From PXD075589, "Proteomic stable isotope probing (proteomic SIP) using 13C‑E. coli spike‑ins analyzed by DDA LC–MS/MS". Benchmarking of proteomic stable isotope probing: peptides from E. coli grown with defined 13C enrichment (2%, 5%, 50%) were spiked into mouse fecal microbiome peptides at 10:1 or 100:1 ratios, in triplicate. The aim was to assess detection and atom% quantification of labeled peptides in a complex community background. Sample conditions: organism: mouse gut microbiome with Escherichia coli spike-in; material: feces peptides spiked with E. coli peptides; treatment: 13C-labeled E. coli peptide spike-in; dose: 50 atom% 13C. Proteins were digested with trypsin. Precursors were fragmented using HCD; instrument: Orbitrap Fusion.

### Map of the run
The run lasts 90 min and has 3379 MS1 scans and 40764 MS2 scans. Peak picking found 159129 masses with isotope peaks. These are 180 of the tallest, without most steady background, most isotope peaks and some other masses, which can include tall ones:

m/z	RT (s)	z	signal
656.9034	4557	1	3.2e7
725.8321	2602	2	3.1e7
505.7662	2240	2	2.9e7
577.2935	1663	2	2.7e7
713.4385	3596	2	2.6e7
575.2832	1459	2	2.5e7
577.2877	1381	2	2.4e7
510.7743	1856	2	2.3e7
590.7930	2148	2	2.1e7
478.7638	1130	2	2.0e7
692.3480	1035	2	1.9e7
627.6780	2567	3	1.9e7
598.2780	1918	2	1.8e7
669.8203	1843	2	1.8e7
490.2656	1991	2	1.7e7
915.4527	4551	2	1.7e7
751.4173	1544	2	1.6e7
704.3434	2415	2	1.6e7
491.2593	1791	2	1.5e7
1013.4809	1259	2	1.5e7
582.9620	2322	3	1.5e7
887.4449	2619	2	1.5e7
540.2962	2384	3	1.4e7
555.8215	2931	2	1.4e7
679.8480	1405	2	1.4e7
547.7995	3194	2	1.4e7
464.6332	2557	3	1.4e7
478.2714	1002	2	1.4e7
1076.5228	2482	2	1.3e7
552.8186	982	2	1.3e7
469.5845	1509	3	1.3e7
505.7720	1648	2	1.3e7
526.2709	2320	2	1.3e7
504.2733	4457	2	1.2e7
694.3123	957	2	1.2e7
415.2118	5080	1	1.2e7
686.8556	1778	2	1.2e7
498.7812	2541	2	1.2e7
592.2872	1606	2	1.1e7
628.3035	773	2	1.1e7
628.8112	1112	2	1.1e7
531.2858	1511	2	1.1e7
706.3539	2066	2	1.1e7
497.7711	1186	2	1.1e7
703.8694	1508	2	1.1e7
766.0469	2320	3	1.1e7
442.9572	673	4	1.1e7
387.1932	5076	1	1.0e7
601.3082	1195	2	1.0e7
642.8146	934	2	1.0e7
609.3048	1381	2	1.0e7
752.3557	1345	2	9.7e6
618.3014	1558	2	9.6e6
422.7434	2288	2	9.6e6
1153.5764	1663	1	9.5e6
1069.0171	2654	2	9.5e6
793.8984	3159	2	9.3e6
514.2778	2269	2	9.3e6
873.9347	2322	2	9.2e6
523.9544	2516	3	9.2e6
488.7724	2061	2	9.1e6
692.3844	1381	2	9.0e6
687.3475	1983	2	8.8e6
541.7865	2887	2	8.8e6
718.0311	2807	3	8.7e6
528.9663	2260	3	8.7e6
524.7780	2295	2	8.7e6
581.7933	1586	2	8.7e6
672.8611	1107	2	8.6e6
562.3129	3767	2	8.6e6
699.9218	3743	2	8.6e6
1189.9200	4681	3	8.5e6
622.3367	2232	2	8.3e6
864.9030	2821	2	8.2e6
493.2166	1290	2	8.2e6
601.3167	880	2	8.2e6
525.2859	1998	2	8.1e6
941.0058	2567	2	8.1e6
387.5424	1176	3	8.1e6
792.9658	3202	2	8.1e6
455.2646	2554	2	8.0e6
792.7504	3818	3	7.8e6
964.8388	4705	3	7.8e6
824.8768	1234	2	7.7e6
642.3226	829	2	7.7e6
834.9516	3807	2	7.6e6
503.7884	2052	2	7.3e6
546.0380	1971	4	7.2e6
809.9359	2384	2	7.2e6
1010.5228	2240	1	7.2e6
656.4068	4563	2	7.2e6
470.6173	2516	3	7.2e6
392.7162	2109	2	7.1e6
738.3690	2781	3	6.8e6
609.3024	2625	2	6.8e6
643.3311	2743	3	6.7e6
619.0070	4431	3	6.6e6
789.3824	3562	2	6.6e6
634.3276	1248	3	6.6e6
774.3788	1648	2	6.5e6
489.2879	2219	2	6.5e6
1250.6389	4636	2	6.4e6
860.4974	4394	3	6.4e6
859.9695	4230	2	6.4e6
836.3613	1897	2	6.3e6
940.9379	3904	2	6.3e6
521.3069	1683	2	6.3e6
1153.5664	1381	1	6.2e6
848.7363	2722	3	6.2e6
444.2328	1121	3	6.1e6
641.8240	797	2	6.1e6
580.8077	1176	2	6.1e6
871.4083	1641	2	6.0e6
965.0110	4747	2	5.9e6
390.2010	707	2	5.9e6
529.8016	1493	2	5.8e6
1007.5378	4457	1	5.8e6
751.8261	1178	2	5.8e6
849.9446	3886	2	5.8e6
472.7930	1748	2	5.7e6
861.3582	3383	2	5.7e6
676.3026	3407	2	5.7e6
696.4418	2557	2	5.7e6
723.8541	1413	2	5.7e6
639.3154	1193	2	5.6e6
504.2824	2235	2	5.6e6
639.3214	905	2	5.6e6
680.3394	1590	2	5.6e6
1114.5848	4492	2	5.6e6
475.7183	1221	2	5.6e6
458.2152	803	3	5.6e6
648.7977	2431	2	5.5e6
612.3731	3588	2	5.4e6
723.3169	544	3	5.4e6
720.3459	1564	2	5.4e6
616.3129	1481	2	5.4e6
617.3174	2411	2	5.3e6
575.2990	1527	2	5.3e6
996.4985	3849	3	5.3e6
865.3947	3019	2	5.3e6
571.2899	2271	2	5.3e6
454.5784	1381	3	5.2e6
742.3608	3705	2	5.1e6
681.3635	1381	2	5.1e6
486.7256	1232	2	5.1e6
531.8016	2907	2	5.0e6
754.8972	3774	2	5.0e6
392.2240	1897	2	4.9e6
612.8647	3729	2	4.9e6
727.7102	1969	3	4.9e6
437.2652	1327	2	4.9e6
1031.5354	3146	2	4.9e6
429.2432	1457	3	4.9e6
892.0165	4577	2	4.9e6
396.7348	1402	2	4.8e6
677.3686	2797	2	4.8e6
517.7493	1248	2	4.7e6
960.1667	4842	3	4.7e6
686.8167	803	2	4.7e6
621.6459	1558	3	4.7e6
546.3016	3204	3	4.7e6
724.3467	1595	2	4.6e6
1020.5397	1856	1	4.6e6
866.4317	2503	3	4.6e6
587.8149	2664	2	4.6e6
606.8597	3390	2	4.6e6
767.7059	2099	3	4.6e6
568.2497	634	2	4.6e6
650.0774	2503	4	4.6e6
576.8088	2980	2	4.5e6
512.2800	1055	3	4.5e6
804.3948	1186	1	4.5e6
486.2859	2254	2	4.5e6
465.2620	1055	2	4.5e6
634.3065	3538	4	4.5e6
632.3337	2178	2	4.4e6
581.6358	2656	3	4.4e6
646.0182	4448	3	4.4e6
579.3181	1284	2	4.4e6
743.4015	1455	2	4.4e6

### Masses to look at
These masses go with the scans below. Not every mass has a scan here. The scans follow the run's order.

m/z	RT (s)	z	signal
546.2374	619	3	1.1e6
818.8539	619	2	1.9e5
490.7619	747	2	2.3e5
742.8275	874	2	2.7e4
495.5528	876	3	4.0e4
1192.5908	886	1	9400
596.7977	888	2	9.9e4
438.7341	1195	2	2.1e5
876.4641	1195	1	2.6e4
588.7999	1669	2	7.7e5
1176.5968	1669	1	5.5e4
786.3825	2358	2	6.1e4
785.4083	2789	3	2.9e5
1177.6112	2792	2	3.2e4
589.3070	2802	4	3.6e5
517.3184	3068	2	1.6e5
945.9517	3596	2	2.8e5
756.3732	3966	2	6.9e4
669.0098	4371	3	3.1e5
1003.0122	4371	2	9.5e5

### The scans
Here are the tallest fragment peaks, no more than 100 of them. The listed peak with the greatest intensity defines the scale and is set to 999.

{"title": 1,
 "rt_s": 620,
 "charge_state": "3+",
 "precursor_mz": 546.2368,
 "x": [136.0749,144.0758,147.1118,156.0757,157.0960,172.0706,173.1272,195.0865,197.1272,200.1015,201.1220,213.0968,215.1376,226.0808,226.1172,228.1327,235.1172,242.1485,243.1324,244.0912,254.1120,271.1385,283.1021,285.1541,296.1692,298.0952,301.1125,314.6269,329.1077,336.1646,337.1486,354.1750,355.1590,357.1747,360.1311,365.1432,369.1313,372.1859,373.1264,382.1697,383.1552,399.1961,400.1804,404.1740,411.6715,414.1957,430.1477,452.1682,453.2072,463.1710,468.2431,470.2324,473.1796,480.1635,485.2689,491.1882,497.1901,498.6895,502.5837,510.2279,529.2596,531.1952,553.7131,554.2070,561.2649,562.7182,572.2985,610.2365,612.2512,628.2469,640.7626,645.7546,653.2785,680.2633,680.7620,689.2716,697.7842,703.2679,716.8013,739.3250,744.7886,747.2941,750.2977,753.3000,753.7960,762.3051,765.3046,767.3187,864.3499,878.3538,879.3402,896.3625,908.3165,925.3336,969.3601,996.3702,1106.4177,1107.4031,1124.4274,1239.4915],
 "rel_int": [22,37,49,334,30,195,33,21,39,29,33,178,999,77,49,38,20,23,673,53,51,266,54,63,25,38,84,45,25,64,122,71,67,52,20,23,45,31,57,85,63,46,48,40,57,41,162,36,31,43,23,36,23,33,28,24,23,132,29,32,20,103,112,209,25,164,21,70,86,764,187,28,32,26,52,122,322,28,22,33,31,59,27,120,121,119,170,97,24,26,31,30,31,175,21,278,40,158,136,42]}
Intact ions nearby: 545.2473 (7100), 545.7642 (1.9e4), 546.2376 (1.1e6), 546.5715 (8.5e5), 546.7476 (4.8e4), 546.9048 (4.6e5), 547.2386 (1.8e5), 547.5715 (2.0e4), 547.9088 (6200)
Peak annotations: 144.0758 is internal NG-CO, 156.0757 is y1, 157.0960 is internal GV, 172.0706 is internal NG, 195.0865 is y2-H2O, 200.1015 is internal QA, 213.0968 is y2, 215.1376 is a2, 226.0808 is internal EN-H2O, 228.1327 is internal VQ, 235.1172 is internal HP, 243.1324 is b2, 244.0912 is internal EN, 271.1385 is internal NGV, 283.1021 is internal ENG-H2O, 285.1541 is internal GVQ, 298.0952 is internal C(+57.02)H, 301.1125 is internal ENG, 314.6269 is y6++, 336.1646 is internal HPT, 357.1747 is b3, 360.1311 is internal QAC(+57.02), 369.1313 is internal AC(+57.02)H, 373.1264 is y3, 383.1552 is y7++, 399.1961 is internal NGVQ, 400.1804 is internal ENGV, 414.1957 is b4, 430.1477 is y4, 463.1710 is y8++, 473.1796 is internal PTGC(+57.02)G, 497.1901 is internal QAC(+57.02)H, 498.6895 is y9++, 531.1952 is y5, 553.7131 is y10-H2O++, 554.2070 is y10-NH3++, 562.7182 is y10++, 610.2365 is y6-H2O, 612.2512 is y11++, 628.2469 is y6, 640.7626 is y12++, 689.2716 is y13-NH3++, 697.7842 is y13++, 747.2941 is y7-H2O, 753.3000 is y14-H2O++, 753.7960 is y14-NH3++, 762.3051 is y14++, 765.3046 is y7, 925.3336 is y8, 996.3702 is y9, 1106.4177 is y10-H2O, 1107.4031 is y10-NH3, 1124.4274 is y10
Shortlist:
1. IENGVQAC(+57.02)HPTGC(+57.02)GH [99%]

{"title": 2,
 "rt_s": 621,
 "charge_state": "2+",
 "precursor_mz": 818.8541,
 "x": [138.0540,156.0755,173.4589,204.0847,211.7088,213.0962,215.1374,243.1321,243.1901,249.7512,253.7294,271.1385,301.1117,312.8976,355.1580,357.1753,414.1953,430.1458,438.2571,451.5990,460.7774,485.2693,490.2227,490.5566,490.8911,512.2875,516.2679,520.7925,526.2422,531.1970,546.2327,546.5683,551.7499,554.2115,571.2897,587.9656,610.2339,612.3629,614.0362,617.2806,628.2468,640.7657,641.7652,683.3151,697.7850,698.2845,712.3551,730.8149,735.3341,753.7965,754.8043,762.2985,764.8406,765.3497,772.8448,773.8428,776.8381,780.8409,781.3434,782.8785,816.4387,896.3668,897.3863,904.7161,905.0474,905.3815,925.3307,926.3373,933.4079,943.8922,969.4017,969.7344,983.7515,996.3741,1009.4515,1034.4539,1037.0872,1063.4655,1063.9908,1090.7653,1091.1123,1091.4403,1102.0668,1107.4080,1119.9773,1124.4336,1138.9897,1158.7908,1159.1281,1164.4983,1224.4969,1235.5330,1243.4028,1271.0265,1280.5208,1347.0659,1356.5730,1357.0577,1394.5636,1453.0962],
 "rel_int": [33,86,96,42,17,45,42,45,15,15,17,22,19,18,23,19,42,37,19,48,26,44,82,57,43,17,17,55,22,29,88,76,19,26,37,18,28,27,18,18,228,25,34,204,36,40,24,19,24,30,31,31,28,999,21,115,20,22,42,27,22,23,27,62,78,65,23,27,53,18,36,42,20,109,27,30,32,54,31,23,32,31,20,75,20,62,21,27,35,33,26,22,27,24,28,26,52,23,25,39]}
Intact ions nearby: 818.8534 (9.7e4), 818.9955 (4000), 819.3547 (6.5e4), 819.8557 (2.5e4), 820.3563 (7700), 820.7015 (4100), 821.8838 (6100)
The same neutral mass as scan 1, in a different charge state and at about the same time. The peaks in common include that scan's y5, y6, y8, y9, y10, y12++, y13++ and y14++.
Peak annotations: 156.0755 is y1, 213.0962 is y2, 215.1374 is a2, 243.1321 is b2, 271.1385 is internal NGV, 301.1117 is internal ENG, 357.1753 is b3, 414.1953 is b4, 430.1458 is y4, 531.1970 is y5, 554.2115 is y10-NH3++, 610.2339 is y6-H2O, 628.2468 is y6, 640.7657 is y12++, 697.7850 is y13++, 698.2845 is y13++ 13C, 712.3551 is b7, 753.7965 is y14-NH3++, 762.2985 is y14++, 925.3307 is y8, 926.3373 is y8 13C, 996.3741 is y9, 1009.4515 is b9, 1107.4080 is y10-NH3, 1124.4336 is y10, 1280.5208 is y12, 1394.5636 is y13
Shortlist:
1. IENGVQAC(+57.02)HPTGC(+57.02)GH [99%]

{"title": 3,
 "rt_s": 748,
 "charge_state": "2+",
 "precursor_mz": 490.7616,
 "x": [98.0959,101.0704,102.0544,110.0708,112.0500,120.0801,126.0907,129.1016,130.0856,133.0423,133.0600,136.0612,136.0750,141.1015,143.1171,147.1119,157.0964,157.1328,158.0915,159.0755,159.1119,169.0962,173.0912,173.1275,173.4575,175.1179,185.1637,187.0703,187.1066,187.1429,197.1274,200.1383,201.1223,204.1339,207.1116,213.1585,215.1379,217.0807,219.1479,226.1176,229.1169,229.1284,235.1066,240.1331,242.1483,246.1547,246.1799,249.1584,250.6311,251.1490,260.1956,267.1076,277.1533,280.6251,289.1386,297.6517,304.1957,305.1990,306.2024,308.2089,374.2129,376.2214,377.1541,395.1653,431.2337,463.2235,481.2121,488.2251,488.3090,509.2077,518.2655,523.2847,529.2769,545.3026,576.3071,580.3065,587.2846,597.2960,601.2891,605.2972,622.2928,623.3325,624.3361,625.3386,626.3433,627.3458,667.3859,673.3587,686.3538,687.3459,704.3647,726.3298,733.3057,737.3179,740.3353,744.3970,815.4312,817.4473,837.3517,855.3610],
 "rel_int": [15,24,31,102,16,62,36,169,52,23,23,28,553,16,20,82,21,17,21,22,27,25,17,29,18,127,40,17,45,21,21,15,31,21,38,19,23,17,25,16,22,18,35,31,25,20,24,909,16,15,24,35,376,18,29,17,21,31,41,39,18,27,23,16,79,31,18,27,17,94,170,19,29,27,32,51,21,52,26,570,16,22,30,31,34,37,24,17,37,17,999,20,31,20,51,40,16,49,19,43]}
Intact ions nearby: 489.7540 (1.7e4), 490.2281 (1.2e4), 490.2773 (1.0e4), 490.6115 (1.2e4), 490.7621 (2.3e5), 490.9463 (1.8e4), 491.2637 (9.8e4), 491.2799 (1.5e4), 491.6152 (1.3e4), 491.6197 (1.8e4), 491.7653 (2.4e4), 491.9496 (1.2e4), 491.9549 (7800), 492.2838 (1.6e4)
Peak annotations: 136.0750 is imm. Y, 158.0915 is y1-NH3, 159.1119 is internal VS-CO, 169.0962 is internal VS-H2O, 175.1179 is y1, 185.1637 is internal IV-CO, 187.1066 is internal VS, 213.1585 is internal IV, 229.1284 is y2-NH3, 246.1547 is y2, 249.1584 is a2, 250.6311 is y6-H2O++, 277.1533 is b2, 374.2129 is y4, 376.2214 is b3, 431.2337 is y5, 518.2655 is y6, 587.2846 is y7-H2O, 605.2972 is y7, 686.3538 is y8-H2O, 704.3647 is y8, 817.4473 is y9
Shortlist:
1. YIVSSGGAAR [99%]

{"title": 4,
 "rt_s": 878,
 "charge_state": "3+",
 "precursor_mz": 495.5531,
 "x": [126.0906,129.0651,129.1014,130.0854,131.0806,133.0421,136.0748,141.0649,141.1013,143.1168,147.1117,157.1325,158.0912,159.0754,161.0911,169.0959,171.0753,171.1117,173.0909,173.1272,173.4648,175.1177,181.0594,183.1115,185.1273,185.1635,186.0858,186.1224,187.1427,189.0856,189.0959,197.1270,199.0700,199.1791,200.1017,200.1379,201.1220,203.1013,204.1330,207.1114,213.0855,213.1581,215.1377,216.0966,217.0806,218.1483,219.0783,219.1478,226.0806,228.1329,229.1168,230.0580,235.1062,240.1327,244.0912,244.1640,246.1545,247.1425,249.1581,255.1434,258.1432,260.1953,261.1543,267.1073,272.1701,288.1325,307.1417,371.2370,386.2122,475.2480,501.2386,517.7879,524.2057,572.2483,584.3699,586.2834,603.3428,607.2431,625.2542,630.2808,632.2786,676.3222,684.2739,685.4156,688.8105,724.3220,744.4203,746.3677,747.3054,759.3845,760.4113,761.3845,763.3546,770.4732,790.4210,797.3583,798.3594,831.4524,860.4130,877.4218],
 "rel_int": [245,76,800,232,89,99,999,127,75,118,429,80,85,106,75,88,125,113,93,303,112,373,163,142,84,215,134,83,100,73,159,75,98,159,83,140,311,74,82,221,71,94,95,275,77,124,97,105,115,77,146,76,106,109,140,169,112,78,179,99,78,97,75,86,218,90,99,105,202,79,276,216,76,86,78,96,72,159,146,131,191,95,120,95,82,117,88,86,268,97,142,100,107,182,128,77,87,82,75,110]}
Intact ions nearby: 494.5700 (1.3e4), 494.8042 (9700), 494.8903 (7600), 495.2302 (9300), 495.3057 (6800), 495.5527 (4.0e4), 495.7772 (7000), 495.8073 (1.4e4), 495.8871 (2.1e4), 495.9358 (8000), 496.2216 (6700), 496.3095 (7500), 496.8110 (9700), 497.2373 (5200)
Peak annotations: 158.0912 is y1-NH3, 175.1177 is y1, 255.1434 is y2-NH3, 267.1073 is b2, 272.1701 is y2, 386.2122 is y3, 501.2386 is y4, 524.2057 is b4, 607.2431 is b10++, 625.2542 is b5, 632.2786 is y5, 747.3054 is y6
Shortlist:
1. EHQETLDMDNPR [99%]

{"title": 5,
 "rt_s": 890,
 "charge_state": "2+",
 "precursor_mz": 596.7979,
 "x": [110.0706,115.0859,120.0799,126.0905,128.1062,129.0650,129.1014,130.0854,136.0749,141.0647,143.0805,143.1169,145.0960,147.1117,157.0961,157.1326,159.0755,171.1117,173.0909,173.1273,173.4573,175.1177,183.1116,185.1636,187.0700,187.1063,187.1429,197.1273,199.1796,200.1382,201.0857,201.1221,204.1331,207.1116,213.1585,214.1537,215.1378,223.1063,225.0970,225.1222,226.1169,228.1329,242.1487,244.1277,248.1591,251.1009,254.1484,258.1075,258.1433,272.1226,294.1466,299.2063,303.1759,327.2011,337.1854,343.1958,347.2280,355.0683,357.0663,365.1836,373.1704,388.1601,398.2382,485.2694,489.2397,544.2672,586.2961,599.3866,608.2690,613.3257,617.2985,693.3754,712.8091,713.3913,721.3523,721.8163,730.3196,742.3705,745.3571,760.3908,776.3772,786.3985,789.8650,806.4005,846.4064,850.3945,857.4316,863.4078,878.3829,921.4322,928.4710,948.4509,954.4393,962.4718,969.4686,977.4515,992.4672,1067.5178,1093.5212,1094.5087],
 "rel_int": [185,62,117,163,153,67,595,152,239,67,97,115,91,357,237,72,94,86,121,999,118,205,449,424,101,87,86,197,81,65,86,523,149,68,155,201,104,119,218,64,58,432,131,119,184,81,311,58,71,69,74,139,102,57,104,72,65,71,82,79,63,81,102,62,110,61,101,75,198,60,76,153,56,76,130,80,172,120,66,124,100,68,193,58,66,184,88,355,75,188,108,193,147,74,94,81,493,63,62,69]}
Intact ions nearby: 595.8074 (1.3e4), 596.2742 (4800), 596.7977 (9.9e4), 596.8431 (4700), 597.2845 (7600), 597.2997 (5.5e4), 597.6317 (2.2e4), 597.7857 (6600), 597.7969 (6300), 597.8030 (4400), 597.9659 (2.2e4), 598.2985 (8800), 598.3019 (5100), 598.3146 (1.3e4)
Peak annotations: 129.1014 is y1-H2O, 130.0854 is y1-NH3, 147.1117 is y1, 173.1273 is a2, 183.1116 is b2-H2O, 201.1221 is b2, 226.1169 is internal TAA-H2O, 244.1277 is internal TAA, 254.1484 is b3-H2O, 272.1226 is internal AAE, 294.1466 is y2, 343.1958 is b4, 365.1836 is y3, 373.1704 is internal TAAE, 544.2672 is y5-CH4SO, 608.2690 is y5, 721.3523 is y6, 786.3985 is y7-CH4SO, 850.3945 is y7, 857.4316 is y8-CH4SO, 921.4322 is y8, 928.4710 is y9-CH4SO, 992.4672 is y9, 1093.5212 is y10
Shortlist:
1. VTAAEINEAM(+15.99)K [99%]

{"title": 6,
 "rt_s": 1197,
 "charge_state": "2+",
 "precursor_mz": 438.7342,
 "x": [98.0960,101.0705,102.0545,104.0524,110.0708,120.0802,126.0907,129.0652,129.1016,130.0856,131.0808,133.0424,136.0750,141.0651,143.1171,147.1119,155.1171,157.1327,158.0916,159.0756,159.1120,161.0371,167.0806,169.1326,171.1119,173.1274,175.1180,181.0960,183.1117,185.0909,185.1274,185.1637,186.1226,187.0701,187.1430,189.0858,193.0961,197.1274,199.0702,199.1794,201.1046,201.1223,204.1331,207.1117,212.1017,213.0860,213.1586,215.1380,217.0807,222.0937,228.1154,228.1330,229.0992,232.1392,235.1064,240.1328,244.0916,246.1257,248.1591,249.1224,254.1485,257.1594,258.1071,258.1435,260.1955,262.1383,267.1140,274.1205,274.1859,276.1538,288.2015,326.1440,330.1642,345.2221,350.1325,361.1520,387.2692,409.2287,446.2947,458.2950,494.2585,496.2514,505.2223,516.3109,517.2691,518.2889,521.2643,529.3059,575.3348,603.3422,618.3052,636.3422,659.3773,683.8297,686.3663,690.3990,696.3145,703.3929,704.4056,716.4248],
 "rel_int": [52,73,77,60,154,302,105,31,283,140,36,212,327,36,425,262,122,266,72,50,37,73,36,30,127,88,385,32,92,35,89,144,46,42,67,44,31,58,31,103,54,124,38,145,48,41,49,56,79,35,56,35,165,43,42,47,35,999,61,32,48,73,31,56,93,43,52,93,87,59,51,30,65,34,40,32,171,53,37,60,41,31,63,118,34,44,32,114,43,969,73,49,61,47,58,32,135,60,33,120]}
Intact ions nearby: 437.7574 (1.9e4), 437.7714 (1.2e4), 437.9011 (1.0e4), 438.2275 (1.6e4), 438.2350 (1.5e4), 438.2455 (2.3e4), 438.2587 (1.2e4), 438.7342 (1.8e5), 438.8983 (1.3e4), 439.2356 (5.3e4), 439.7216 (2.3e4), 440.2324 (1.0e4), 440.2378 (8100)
Peak annotations: 102.0545 is imm. E, 133.0424 is a1, 158.0916 is y1-NH3, 175.1180 is y1, 246.1257 is a2, 257.1594 is y2-NH3, 274.1205 is b2, 274.1859 is y2, 330.1642 is internal LSE, 361.1520 is b3, 387.2692 is y3, 516.3109 is y4, 603.3422 is y5, 716.4248 is y6
Shortlist:
1. C(+57.02)LSEIVR [95%]

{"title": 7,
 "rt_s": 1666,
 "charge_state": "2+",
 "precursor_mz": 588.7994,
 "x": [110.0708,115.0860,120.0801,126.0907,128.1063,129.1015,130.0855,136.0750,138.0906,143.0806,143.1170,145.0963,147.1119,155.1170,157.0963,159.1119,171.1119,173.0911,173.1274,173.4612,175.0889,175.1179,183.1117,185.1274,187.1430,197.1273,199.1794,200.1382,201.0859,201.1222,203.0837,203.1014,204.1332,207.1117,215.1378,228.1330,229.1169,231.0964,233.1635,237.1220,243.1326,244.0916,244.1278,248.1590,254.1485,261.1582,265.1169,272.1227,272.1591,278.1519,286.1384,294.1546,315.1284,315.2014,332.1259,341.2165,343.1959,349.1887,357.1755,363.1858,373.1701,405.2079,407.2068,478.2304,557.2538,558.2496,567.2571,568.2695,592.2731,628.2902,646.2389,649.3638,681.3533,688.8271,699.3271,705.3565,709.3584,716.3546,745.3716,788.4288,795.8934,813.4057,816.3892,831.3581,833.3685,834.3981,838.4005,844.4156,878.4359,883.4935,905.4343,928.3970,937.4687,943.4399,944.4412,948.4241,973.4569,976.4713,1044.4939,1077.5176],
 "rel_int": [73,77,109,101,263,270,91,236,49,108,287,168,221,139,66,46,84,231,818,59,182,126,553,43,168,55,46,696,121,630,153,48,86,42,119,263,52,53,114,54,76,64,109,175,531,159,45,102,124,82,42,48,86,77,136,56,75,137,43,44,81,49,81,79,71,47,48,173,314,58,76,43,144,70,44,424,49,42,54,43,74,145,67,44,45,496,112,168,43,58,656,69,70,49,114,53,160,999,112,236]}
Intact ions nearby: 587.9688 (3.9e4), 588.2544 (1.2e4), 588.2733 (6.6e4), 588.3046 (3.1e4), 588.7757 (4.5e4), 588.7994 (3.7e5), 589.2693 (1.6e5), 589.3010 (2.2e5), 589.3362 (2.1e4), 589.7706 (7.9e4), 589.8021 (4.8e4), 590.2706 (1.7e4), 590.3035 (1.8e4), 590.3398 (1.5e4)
Relative to scan 5, this peptide measures about 16.00 Da lighter. Recurring here: that scan's b2, b4 and y1. Shifted by that mass: that scan's y2 to 278.1519, y3 to 349.1887, y5 to 592.2731, y6 to 705.3565, y7 to 834.3981.
Peak annotations: 115.0860 is internal AA-CO, 129.1015 is y1-H2O, 130.0855 is y1-NH3, 143.0806 is internal AA, 145.0963 is internal TA-CO, 147.1119 is y1, 173.0911 is internal TA, 173.1274 is a2, 175.0889 is internal AM-CO, 183.1117 is b2-H2O, 200.1382 is internal IN-CO, 201.0859 is internal AE, 201.1222 is b2, 203.0837 is internal AM, 215.1378 is internal EI-CO, 228.1330 is internal IN, 243.1326 is internal EI, 244.0916 is internal NE, 244.1278 is internal TAA, 254.1485 is b3-H2O, 272.1227 is internal AAE, 272.1591 is b3, 278.1519 is y2, 315.1284 is internal NEA, 315.2014 is a4, 332.1259 is internal EAM, 343.1959 is b4, 349.1887 is y3, 357.1755 is internal EIN, 373.1701 is internal TAAE, 478.2304 is y4, 592.2731 is y5, 681.3533 is b7-H2O, 705.3565 is y6, 816.3892 is y7-H2O, 834.3981 is y7, 905.4343 is y8, 976.4713 is y9, 1077.5176 is y10
Shortlist:
1. VTAAEINEAMK [99%]

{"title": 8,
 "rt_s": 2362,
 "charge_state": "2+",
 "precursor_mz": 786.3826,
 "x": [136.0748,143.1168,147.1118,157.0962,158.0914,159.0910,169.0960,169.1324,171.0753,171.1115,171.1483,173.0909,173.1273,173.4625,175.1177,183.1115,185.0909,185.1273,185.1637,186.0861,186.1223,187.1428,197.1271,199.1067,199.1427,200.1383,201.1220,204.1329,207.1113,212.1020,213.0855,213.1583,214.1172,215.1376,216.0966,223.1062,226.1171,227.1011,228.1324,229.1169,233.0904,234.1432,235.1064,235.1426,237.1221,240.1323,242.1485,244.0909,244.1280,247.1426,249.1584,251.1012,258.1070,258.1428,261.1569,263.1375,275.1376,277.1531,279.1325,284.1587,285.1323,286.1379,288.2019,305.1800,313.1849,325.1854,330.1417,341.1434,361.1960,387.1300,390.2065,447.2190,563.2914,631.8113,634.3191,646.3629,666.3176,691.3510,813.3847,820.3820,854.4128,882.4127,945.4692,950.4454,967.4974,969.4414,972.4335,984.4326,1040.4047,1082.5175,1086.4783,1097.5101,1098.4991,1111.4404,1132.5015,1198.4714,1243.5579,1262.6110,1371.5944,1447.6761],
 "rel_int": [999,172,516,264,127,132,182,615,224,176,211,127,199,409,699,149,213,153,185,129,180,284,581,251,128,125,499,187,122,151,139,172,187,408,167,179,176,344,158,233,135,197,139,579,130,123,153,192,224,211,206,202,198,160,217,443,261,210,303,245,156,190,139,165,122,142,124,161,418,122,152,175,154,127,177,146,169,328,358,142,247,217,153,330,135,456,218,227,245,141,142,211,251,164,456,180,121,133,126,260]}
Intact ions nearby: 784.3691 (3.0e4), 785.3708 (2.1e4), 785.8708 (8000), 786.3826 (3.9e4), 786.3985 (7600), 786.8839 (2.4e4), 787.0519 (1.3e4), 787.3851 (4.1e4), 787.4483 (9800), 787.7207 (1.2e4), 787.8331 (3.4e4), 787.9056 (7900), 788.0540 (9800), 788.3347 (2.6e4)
Peak annotations: 136.0748 is imm. Y, 147.1118 is y1, 157.0962 is b2, 226.1171 is b3-H2O, 234.1432 is y2, 244.1280 is b3, 305.1800 is y3, 882.4127 is y8, 969.4414 is y9, 1132.5015 is y10
Shortlist:
1. GVSPVYSGFNC(+57.02)VASK [99%]

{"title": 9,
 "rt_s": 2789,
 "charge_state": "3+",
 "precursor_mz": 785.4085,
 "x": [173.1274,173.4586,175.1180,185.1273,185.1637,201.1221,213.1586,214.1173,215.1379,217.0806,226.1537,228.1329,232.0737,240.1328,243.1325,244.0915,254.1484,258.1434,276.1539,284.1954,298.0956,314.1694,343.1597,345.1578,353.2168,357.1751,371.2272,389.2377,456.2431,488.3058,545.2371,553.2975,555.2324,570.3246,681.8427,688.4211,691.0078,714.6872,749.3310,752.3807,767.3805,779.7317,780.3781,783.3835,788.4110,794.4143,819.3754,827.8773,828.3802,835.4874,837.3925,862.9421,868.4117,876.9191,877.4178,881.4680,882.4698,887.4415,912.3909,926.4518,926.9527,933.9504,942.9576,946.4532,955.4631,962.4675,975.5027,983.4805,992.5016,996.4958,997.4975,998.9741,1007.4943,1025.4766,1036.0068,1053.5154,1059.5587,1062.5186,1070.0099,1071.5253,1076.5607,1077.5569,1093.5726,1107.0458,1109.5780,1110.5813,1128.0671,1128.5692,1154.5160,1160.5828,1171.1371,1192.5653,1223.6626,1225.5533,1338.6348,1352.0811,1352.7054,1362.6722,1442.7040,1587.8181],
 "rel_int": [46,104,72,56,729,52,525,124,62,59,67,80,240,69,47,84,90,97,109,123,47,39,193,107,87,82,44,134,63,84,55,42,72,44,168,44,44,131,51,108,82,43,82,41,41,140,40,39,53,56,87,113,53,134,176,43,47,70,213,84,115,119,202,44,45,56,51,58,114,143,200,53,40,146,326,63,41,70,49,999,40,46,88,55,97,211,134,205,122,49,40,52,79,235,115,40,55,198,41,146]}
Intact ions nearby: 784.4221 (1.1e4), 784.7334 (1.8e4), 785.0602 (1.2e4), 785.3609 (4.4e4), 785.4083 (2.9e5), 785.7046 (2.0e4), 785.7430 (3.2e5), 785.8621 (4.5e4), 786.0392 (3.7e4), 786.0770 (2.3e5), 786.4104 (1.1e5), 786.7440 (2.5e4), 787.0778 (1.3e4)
Peak annotations: 173.1274 is internal SI-CO, 185.1273 is internal LA, 185.1637 is a2, 201.1221 is internal SI, 213.1586 is b2, 215.1379 is internal LE-CO, 226.1537 is internal PK, 243.1325 is internal LE, 258.1434 is y2-H2O, 276.1539 is y2, 284.1954 is b3, 298.0956 is internal C(+57.02)H, 353.2168 is b4-H2O, 371.2272 is b4, 389.2377 is y3, 488.3058 is y4, 681.8427 is y12++, 688.4211 is y6, 691.0078 is y18+++, 714.6872 is y19+++, 752.3807 is y20+++, 767.3805 is b7, 779.7317 is prec-NH3+++, 794.4143 is y14++, 835.4874 is y7, 862.9421 is y15++, 868.4117 is b16-H2O++, 877.4178 is b16++, 933.9504 is b17++, 942.9576 is y16++, 975.5027 is b9-NH3, 983.4805 is b18++, 1036.0068 is y18++, 1062.5186 is y19-H2O++, 1071.5253 is y19++, 1093.5726 is y9, 1128.0671 is y20++, 1128.5692 is y20++ 13C, 1362.6722 is y12, 1587.8181 is y14
Shortlist:
1. VLASVC(+57.02)HPKPGDEEFSIVLEK [99%]

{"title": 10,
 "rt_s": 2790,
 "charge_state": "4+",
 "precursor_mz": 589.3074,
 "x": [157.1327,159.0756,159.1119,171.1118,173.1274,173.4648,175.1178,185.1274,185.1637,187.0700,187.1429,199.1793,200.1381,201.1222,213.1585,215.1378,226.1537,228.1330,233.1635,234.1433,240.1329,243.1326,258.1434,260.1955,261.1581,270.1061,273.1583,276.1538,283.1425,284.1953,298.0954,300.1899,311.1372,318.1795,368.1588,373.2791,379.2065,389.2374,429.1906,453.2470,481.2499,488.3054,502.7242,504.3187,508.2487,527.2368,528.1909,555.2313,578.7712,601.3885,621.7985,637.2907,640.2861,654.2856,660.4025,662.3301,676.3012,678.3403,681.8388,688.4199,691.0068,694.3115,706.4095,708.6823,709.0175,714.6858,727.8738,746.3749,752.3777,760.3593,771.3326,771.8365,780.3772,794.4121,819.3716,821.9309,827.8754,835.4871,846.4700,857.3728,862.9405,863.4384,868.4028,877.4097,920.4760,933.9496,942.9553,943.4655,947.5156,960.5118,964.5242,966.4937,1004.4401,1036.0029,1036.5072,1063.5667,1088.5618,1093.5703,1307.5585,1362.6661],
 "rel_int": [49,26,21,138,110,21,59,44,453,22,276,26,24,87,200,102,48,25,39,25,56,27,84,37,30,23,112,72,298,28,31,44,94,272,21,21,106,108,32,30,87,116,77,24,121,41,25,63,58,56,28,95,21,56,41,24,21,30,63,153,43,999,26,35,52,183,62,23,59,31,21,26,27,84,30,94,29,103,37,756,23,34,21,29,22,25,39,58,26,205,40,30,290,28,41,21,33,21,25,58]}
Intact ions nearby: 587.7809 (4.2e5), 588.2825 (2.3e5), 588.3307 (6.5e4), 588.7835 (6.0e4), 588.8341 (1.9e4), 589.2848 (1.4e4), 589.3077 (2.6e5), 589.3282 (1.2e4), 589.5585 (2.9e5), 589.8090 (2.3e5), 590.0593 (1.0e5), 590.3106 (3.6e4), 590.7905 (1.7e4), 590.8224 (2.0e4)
The same neutral mass as scan 9, at another charge and at about the same time. Recurring here: scan 9's y12++, y14++, y15++, y16++, y18++, y18+++, y19+++ and y20+++.
Peak annotations: 185.1637 is a2, 213.1585 is b2, 258.1434 is y2-H2O, 270.1061 is internal PGD, 276.1538 is y2, 284.1953 is b3, 300.1899 is internal SIV, 389.2374 is y3, 488.3054 is y4, 528.1909 is internal PGDEE, 601.3885 is y5, 681.8388 is y12++, 688.4199 is y6, 691.0068 is y18+++, 714.6858 is y19+++, 752.3777 is y20+++, 760.3593 is b14++, 794.4121 is y14++, 835.4871 is y7, 862.9405 is y15++, 863.4384 is y15++ 13C, 868.4028 is b16-H2O++, 877.4097 is b16++, 933.9496 is b17++, 942.9553 is y16++, 943.4655 is y16++ 13C, 964.5242 is y8, 1036.0029 is y18++, 1036.5072 is y18++ 13C, 1093.5703 is y9, 1362.6661 is y12
Shortlist:
1. VLASVC(+57.02)HPKPGDEEFSIVLEK [99%]

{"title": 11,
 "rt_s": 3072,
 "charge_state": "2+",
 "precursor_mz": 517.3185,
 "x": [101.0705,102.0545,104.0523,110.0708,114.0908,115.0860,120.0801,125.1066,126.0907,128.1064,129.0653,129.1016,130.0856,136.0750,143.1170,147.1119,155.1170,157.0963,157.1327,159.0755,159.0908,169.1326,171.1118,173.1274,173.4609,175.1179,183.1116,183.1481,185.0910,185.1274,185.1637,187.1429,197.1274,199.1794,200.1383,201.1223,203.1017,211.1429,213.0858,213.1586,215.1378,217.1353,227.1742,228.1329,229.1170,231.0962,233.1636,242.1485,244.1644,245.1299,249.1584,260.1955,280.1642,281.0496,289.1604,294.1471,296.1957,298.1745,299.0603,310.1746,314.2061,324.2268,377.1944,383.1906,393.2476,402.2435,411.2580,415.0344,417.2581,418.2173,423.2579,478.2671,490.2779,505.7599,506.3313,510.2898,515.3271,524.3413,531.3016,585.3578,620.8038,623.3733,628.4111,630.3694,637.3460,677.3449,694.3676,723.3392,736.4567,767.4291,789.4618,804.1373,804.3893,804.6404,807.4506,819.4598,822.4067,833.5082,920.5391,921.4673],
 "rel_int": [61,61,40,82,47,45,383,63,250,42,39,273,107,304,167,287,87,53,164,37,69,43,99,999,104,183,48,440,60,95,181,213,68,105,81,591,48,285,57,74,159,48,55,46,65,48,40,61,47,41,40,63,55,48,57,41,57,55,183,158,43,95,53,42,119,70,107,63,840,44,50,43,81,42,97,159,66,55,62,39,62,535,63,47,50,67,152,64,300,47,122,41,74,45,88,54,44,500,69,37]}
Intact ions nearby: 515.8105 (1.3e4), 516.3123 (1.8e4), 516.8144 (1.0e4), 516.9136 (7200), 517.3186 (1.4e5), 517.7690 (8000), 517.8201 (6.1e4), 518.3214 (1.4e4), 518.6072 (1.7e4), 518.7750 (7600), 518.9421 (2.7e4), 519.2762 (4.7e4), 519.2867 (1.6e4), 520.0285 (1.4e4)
Peak annotations: 129.1016 is y1-H2O, 130.0856 is y1-NH3, 136.0750 is imm. Y, 147.1119 is y1, 157.0963 is internal SP-CO, 173.1274 is a2, 183.1116 is b2-H2O, 183.1481 is internal PI-CO, 185.0910 is internal SP, 199.1794 is internal IL-CO, 201.1223 is b2, 211.1429 is internal PI, 227.1742 is internal IL, 280.1642 is b3-H2O, 296.1957 is internal ISI-H2O, 298.1745 is b3, 310.1746 is y2, 314.2061 is internal ISI, 393.2476 is b4-H2O, 411.2580 is b4, 417.2581 is y7++, 423.2579 is y3, 524.3413 is internal PISIL, 623.3733 is y5, 736.4567 is y6, 833.5082 is y7, 920.5391 is y8
Shortlist:
1. LSPISILYK [90%]
2. LSPIISLYK [10%]
These differ by one swap of neighbours.

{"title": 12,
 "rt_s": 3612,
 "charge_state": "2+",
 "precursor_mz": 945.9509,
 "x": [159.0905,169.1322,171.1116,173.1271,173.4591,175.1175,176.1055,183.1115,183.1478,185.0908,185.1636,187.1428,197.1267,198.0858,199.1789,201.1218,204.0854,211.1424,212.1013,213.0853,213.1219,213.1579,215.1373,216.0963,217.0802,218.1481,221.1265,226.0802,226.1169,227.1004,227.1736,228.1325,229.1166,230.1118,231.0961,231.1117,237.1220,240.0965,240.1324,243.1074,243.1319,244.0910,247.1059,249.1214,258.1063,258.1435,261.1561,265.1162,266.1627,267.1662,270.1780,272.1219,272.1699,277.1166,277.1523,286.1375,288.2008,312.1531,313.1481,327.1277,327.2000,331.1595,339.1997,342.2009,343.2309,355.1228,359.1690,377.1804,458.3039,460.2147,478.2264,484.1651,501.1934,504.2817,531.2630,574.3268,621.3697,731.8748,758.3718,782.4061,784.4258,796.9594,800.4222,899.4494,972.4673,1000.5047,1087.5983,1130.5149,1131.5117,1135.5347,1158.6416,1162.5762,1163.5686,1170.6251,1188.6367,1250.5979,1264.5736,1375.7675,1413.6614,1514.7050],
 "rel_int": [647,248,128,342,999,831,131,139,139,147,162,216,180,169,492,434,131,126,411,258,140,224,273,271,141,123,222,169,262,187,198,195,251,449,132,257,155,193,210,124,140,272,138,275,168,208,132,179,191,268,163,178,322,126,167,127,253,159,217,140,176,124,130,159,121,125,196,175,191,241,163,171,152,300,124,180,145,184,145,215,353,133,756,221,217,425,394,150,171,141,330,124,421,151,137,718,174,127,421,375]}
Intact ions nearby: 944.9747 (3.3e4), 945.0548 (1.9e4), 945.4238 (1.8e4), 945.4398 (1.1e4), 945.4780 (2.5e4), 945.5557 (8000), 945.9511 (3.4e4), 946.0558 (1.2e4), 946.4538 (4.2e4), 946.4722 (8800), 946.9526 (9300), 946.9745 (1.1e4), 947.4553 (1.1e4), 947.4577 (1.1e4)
Peak annotations: 175.1175 is y1, 221.1265 is a2, 231.1117 is b2-H2O, 249.1214 is b2, 288.2008 is y2, 313.1481 is internal TQT-H2O, 331.1595 is internal TQT, 359.1690 is b3-H2O, 377.1804 is b3, 458.3039 is y4, 460.2147 is b4-H2O, 478.2264 is b4, 621.3697 is y5, 784.4258 is y6, 899.4494 is y7, 1000.5047 is y8, 1163.5686 is y9, 1250.5979 is y10, 1413.6614 is y11, 1514.7050 is y12
Shortlist:
1. FTQTYSYTDYYGIIR [99%]

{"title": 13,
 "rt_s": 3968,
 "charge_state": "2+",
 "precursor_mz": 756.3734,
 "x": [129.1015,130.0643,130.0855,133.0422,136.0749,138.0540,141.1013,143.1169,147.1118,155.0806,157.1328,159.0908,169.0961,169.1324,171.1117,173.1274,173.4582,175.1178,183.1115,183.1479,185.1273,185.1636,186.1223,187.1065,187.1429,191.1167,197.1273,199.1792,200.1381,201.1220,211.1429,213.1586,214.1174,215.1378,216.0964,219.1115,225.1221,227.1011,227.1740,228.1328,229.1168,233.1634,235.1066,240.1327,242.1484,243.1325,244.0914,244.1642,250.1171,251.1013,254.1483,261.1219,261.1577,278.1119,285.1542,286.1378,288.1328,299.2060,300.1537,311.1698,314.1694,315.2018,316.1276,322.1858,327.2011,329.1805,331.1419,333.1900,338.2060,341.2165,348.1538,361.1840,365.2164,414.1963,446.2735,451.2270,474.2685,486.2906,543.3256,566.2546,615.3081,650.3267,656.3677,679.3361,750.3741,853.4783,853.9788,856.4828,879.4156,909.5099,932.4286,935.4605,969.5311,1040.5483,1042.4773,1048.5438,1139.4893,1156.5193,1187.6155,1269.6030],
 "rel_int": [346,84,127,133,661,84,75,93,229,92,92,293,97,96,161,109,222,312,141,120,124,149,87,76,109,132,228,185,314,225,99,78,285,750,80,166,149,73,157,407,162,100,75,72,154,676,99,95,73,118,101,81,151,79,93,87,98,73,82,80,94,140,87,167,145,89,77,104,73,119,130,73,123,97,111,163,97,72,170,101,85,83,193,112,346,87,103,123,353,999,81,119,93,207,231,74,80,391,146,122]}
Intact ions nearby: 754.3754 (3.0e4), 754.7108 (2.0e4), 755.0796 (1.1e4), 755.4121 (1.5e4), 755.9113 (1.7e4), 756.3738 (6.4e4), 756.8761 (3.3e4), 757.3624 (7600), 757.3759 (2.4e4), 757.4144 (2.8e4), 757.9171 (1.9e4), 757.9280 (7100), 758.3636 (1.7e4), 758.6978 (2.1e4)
Peak annotations: 136.0749 is imm. Y, 175.1178 is y1, 215.1378 is a2, 225.1221 is b2-H2O, 243.1325 is b2, 300.1537 is internal ALD, 314.1694 is internal EAL, 322.1858 is y2, 338.2060 is b3-H2O, 341.2165 is internal LIN, 451.2270 is y3, 566.2546 is y4, 615.3081 is b5-H2O, 679.3361 is y5, 750.3741 is y6, 879.4156 is y7, 1042.4773 is y8, 1139.4893 is y9-NH3, 1156.5193 is y9, 1269.6030 is y10
Shortlist:
1. ELINYEALDEFR [99%]

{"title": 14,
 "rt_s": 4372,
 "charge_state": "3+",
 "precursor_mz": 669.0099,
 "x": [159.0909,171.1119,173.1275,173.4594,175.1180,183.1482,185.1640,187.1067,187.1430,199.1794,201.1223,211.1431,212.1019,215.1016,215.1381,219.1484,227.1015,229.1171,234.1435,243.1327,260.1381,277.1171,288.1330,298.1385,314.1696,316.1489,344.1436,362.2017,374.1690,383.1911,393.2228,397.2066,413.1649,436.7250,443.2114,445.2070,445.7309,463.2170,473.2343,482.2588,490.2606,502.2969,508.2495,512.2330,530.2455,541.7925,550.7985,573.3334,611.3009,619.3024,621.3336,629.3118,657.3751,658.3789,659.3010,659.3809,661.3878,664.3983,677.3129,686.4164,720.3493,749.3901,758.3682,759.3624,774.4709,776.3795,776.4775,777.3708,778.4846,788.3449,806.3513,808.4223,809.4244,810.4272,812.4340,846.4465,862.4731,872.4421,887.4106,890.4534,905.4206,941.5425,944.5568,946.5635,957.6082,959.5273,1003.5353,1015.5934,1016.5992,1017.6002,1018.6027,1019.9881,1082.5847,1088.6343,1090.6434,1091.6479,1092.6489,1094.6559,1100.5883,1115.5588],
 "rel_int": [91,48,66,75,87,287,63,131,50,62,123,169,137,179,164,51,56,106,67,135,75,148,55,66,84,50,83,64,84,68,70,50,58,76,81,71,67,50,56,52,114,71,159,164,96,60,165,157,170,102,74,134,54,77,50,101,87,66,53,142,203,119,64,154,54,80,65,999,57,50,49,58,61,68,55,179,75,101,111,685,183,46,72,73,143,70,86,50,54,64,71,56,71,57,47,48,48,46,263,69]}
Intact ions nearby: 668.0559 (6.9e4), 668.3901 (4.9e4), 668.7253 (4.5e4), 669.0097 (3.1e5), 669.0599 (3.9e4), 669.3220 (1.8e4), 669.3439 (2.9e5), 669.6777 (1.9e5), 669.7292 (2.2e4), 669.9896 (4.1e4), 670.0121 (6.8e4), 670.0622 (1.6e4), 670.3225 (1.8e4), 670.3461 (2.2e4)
Peak annotations: 171.1119 is internal IG, 183.1482 is internal PI-CO, 187.1067 is a2, 201.1223 is internal VE-CO, 211.1431 is internal PI, 215.1016 is b2, 227.1015 is internal EP, 229.1171 is internal VE, 234.1435 is y2, 277.1171 is internal FE, 298.1385 is internal VES-H2O, 314.1696 is b3, 316.1489 is internal VES, 344.1436 is internal DVE, 362.2017 is y3, 374.1690 is internal FEP, 436.7250 is y8-H2O++, 443.2114 is b4, 445.7309 is y8++, 463.2170 is internal ESVF, 473.2343 is y4-NH3, 490.2606 is y4, 512.2330 is b5-H2O, 530.2455 is b5, 541.7925 is y10-H2O++, 550.7985 is y10++, 611.3009 is b6-H2O, 619.3024 is y5, 629.3118 is b6, 720.3493 is y6, 758.3682 is b7-H2O, 759.3624 is y7-H2O, 776.3795 is b7, 777.3708 is y7, 872.4421 is y8-H2O, 887.4106 is b8-H2O, 890.4534 is y8, 905.4206 is b8, 1003.5353 is y9, 1082.5847 is y10-H2O, 1100.5883 is y10, 1115.5588 is b10
Shortlist:
1. VDVESVFEPIIGTEQQSK [99%]

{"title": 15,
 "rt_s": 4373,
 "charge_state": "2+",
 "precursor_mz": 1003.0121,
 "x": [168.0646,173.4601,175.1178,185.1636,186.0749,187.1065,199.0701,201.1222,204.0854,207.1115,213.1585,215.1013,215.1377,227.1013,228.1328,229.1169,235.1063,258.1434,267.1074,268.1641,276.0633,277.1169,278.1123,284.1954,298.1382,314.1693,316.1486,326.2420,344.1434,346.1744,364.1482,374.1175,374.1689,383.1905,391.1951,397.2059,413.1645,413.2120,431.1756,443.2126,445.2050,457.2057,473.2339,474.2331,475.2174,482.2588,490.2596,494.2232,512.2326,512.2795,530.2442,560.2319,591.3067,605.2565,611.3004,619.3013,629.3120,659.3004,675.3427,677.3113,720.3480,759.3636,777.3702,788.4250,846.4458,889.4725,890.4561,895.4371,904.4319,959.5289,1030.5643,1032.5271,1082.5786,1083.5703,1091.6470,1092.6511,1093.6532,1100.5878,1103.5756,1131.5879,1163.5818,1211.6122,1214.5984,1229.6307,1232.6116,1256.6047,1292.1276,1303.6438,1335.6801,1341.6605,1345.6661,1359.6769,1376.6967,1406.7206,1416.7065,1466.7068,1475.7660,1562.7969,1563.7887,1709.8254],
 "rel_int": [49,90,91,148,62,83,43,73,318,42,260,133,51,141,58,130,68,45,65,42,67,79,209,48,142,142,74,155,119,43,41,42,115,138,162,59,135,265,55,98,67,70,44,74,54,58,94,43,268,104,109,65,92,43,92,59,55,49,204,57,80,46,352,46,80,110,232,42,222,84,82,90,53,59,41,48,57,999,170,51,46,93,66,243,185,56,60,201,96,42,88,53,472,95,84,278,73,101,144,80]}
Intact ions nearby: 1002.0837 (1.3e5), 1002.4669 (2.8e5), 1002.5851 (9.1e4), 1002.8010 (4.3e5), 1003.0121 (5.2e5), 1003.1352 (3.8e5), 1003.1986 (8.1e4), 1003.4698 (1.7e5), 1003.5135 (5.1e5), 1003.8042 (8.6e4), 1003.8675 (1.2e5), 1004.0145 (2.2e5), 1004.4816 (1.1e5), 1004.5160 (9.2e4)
The same neutral mass as scan 14, at another charge and at about the same time. Recurring here: scan 14's b5, b6, y4, y5, y6, y7, y8 and y10.
Peak annotations: 187.1065 is a2, 215.1013 is b2, 284.1954 is internal IIG, 298.1382 is internal VES-H2O, 314.1693 is b3, 316.1486 is internal VES, 344.1434 is internal DVE, 374.1689 is internal FEP, 431.1756 is internal DVES, 443.2126 is b4, 473.2339 is y4-NH3, 490.2596 is y4, 512.2326 is b5-H2O, 530.2442 is b5, 611.3004 is b6-H2O, 619.3013 is y5, 629.3120 is b6, 720.3480 is y6, 759.3636 is y7-H2O, 777.3702 is y7, 890.4561 is y8, 1082.5786 is y10-H2O, 1083.5703 is y10-NH3, 1100.5878 is y10, 1211.6122 is y11-H2O, 1229.6307 is y11, 1359.6769 is y12-NH3, 1376.6967 is y12, 1475.7660 is y13, 1562.7969 is y14, 1563.7887 is y14 13C
Shortlist:
1. VDVESVFEPIIGTEQQSK [99%]

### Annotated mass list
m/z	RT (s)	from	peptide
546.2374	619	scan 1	IENGVQAC(+57.02)HPTGC(+57.02)GH
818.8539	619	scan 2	IENGVQAC(+57.02)HPTGC(+57.02)GH
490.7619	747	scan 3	YIVSSGGAAR
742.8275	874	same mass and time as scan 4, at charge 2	EHQETLDMDNPR
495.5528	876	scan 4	EHQETLDMDNPR
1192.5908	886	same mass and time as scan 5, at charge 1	VTAAEINEAM(+15.99)K
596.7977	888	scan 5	VTAAEINEAM(+15.99)K
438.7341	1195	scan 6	C(+57.02)LSEIVR
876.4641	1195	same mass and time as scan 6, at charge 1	C(+57.02)LSEIVR
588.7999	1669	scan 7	VTAAEINEAMK
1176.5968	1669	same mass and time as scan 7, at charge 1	VTAAEINEAMK
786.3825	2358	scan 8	GVSPVYSGFNC(+57.02)VASK
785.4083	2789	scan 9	VLASVC(+57.02)HPKPGDEEFSIVLEK
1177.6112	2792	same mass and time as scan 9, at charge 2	VLASVC(+57.02)HPKPGDEEFSIVLEK
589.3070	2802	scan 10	VLASVC(+57.02)HPKPGDEEFSIVLEK
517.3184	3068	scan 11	LSPISILYK
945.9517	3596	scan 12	FTQTYSYTDYYGIIR
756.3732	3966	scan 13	ELINYEALDEFR
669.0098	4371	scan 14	VDVESVFEPIIGTEQQSK
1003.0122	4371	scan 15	VDVESVFEPIIGTEQQSK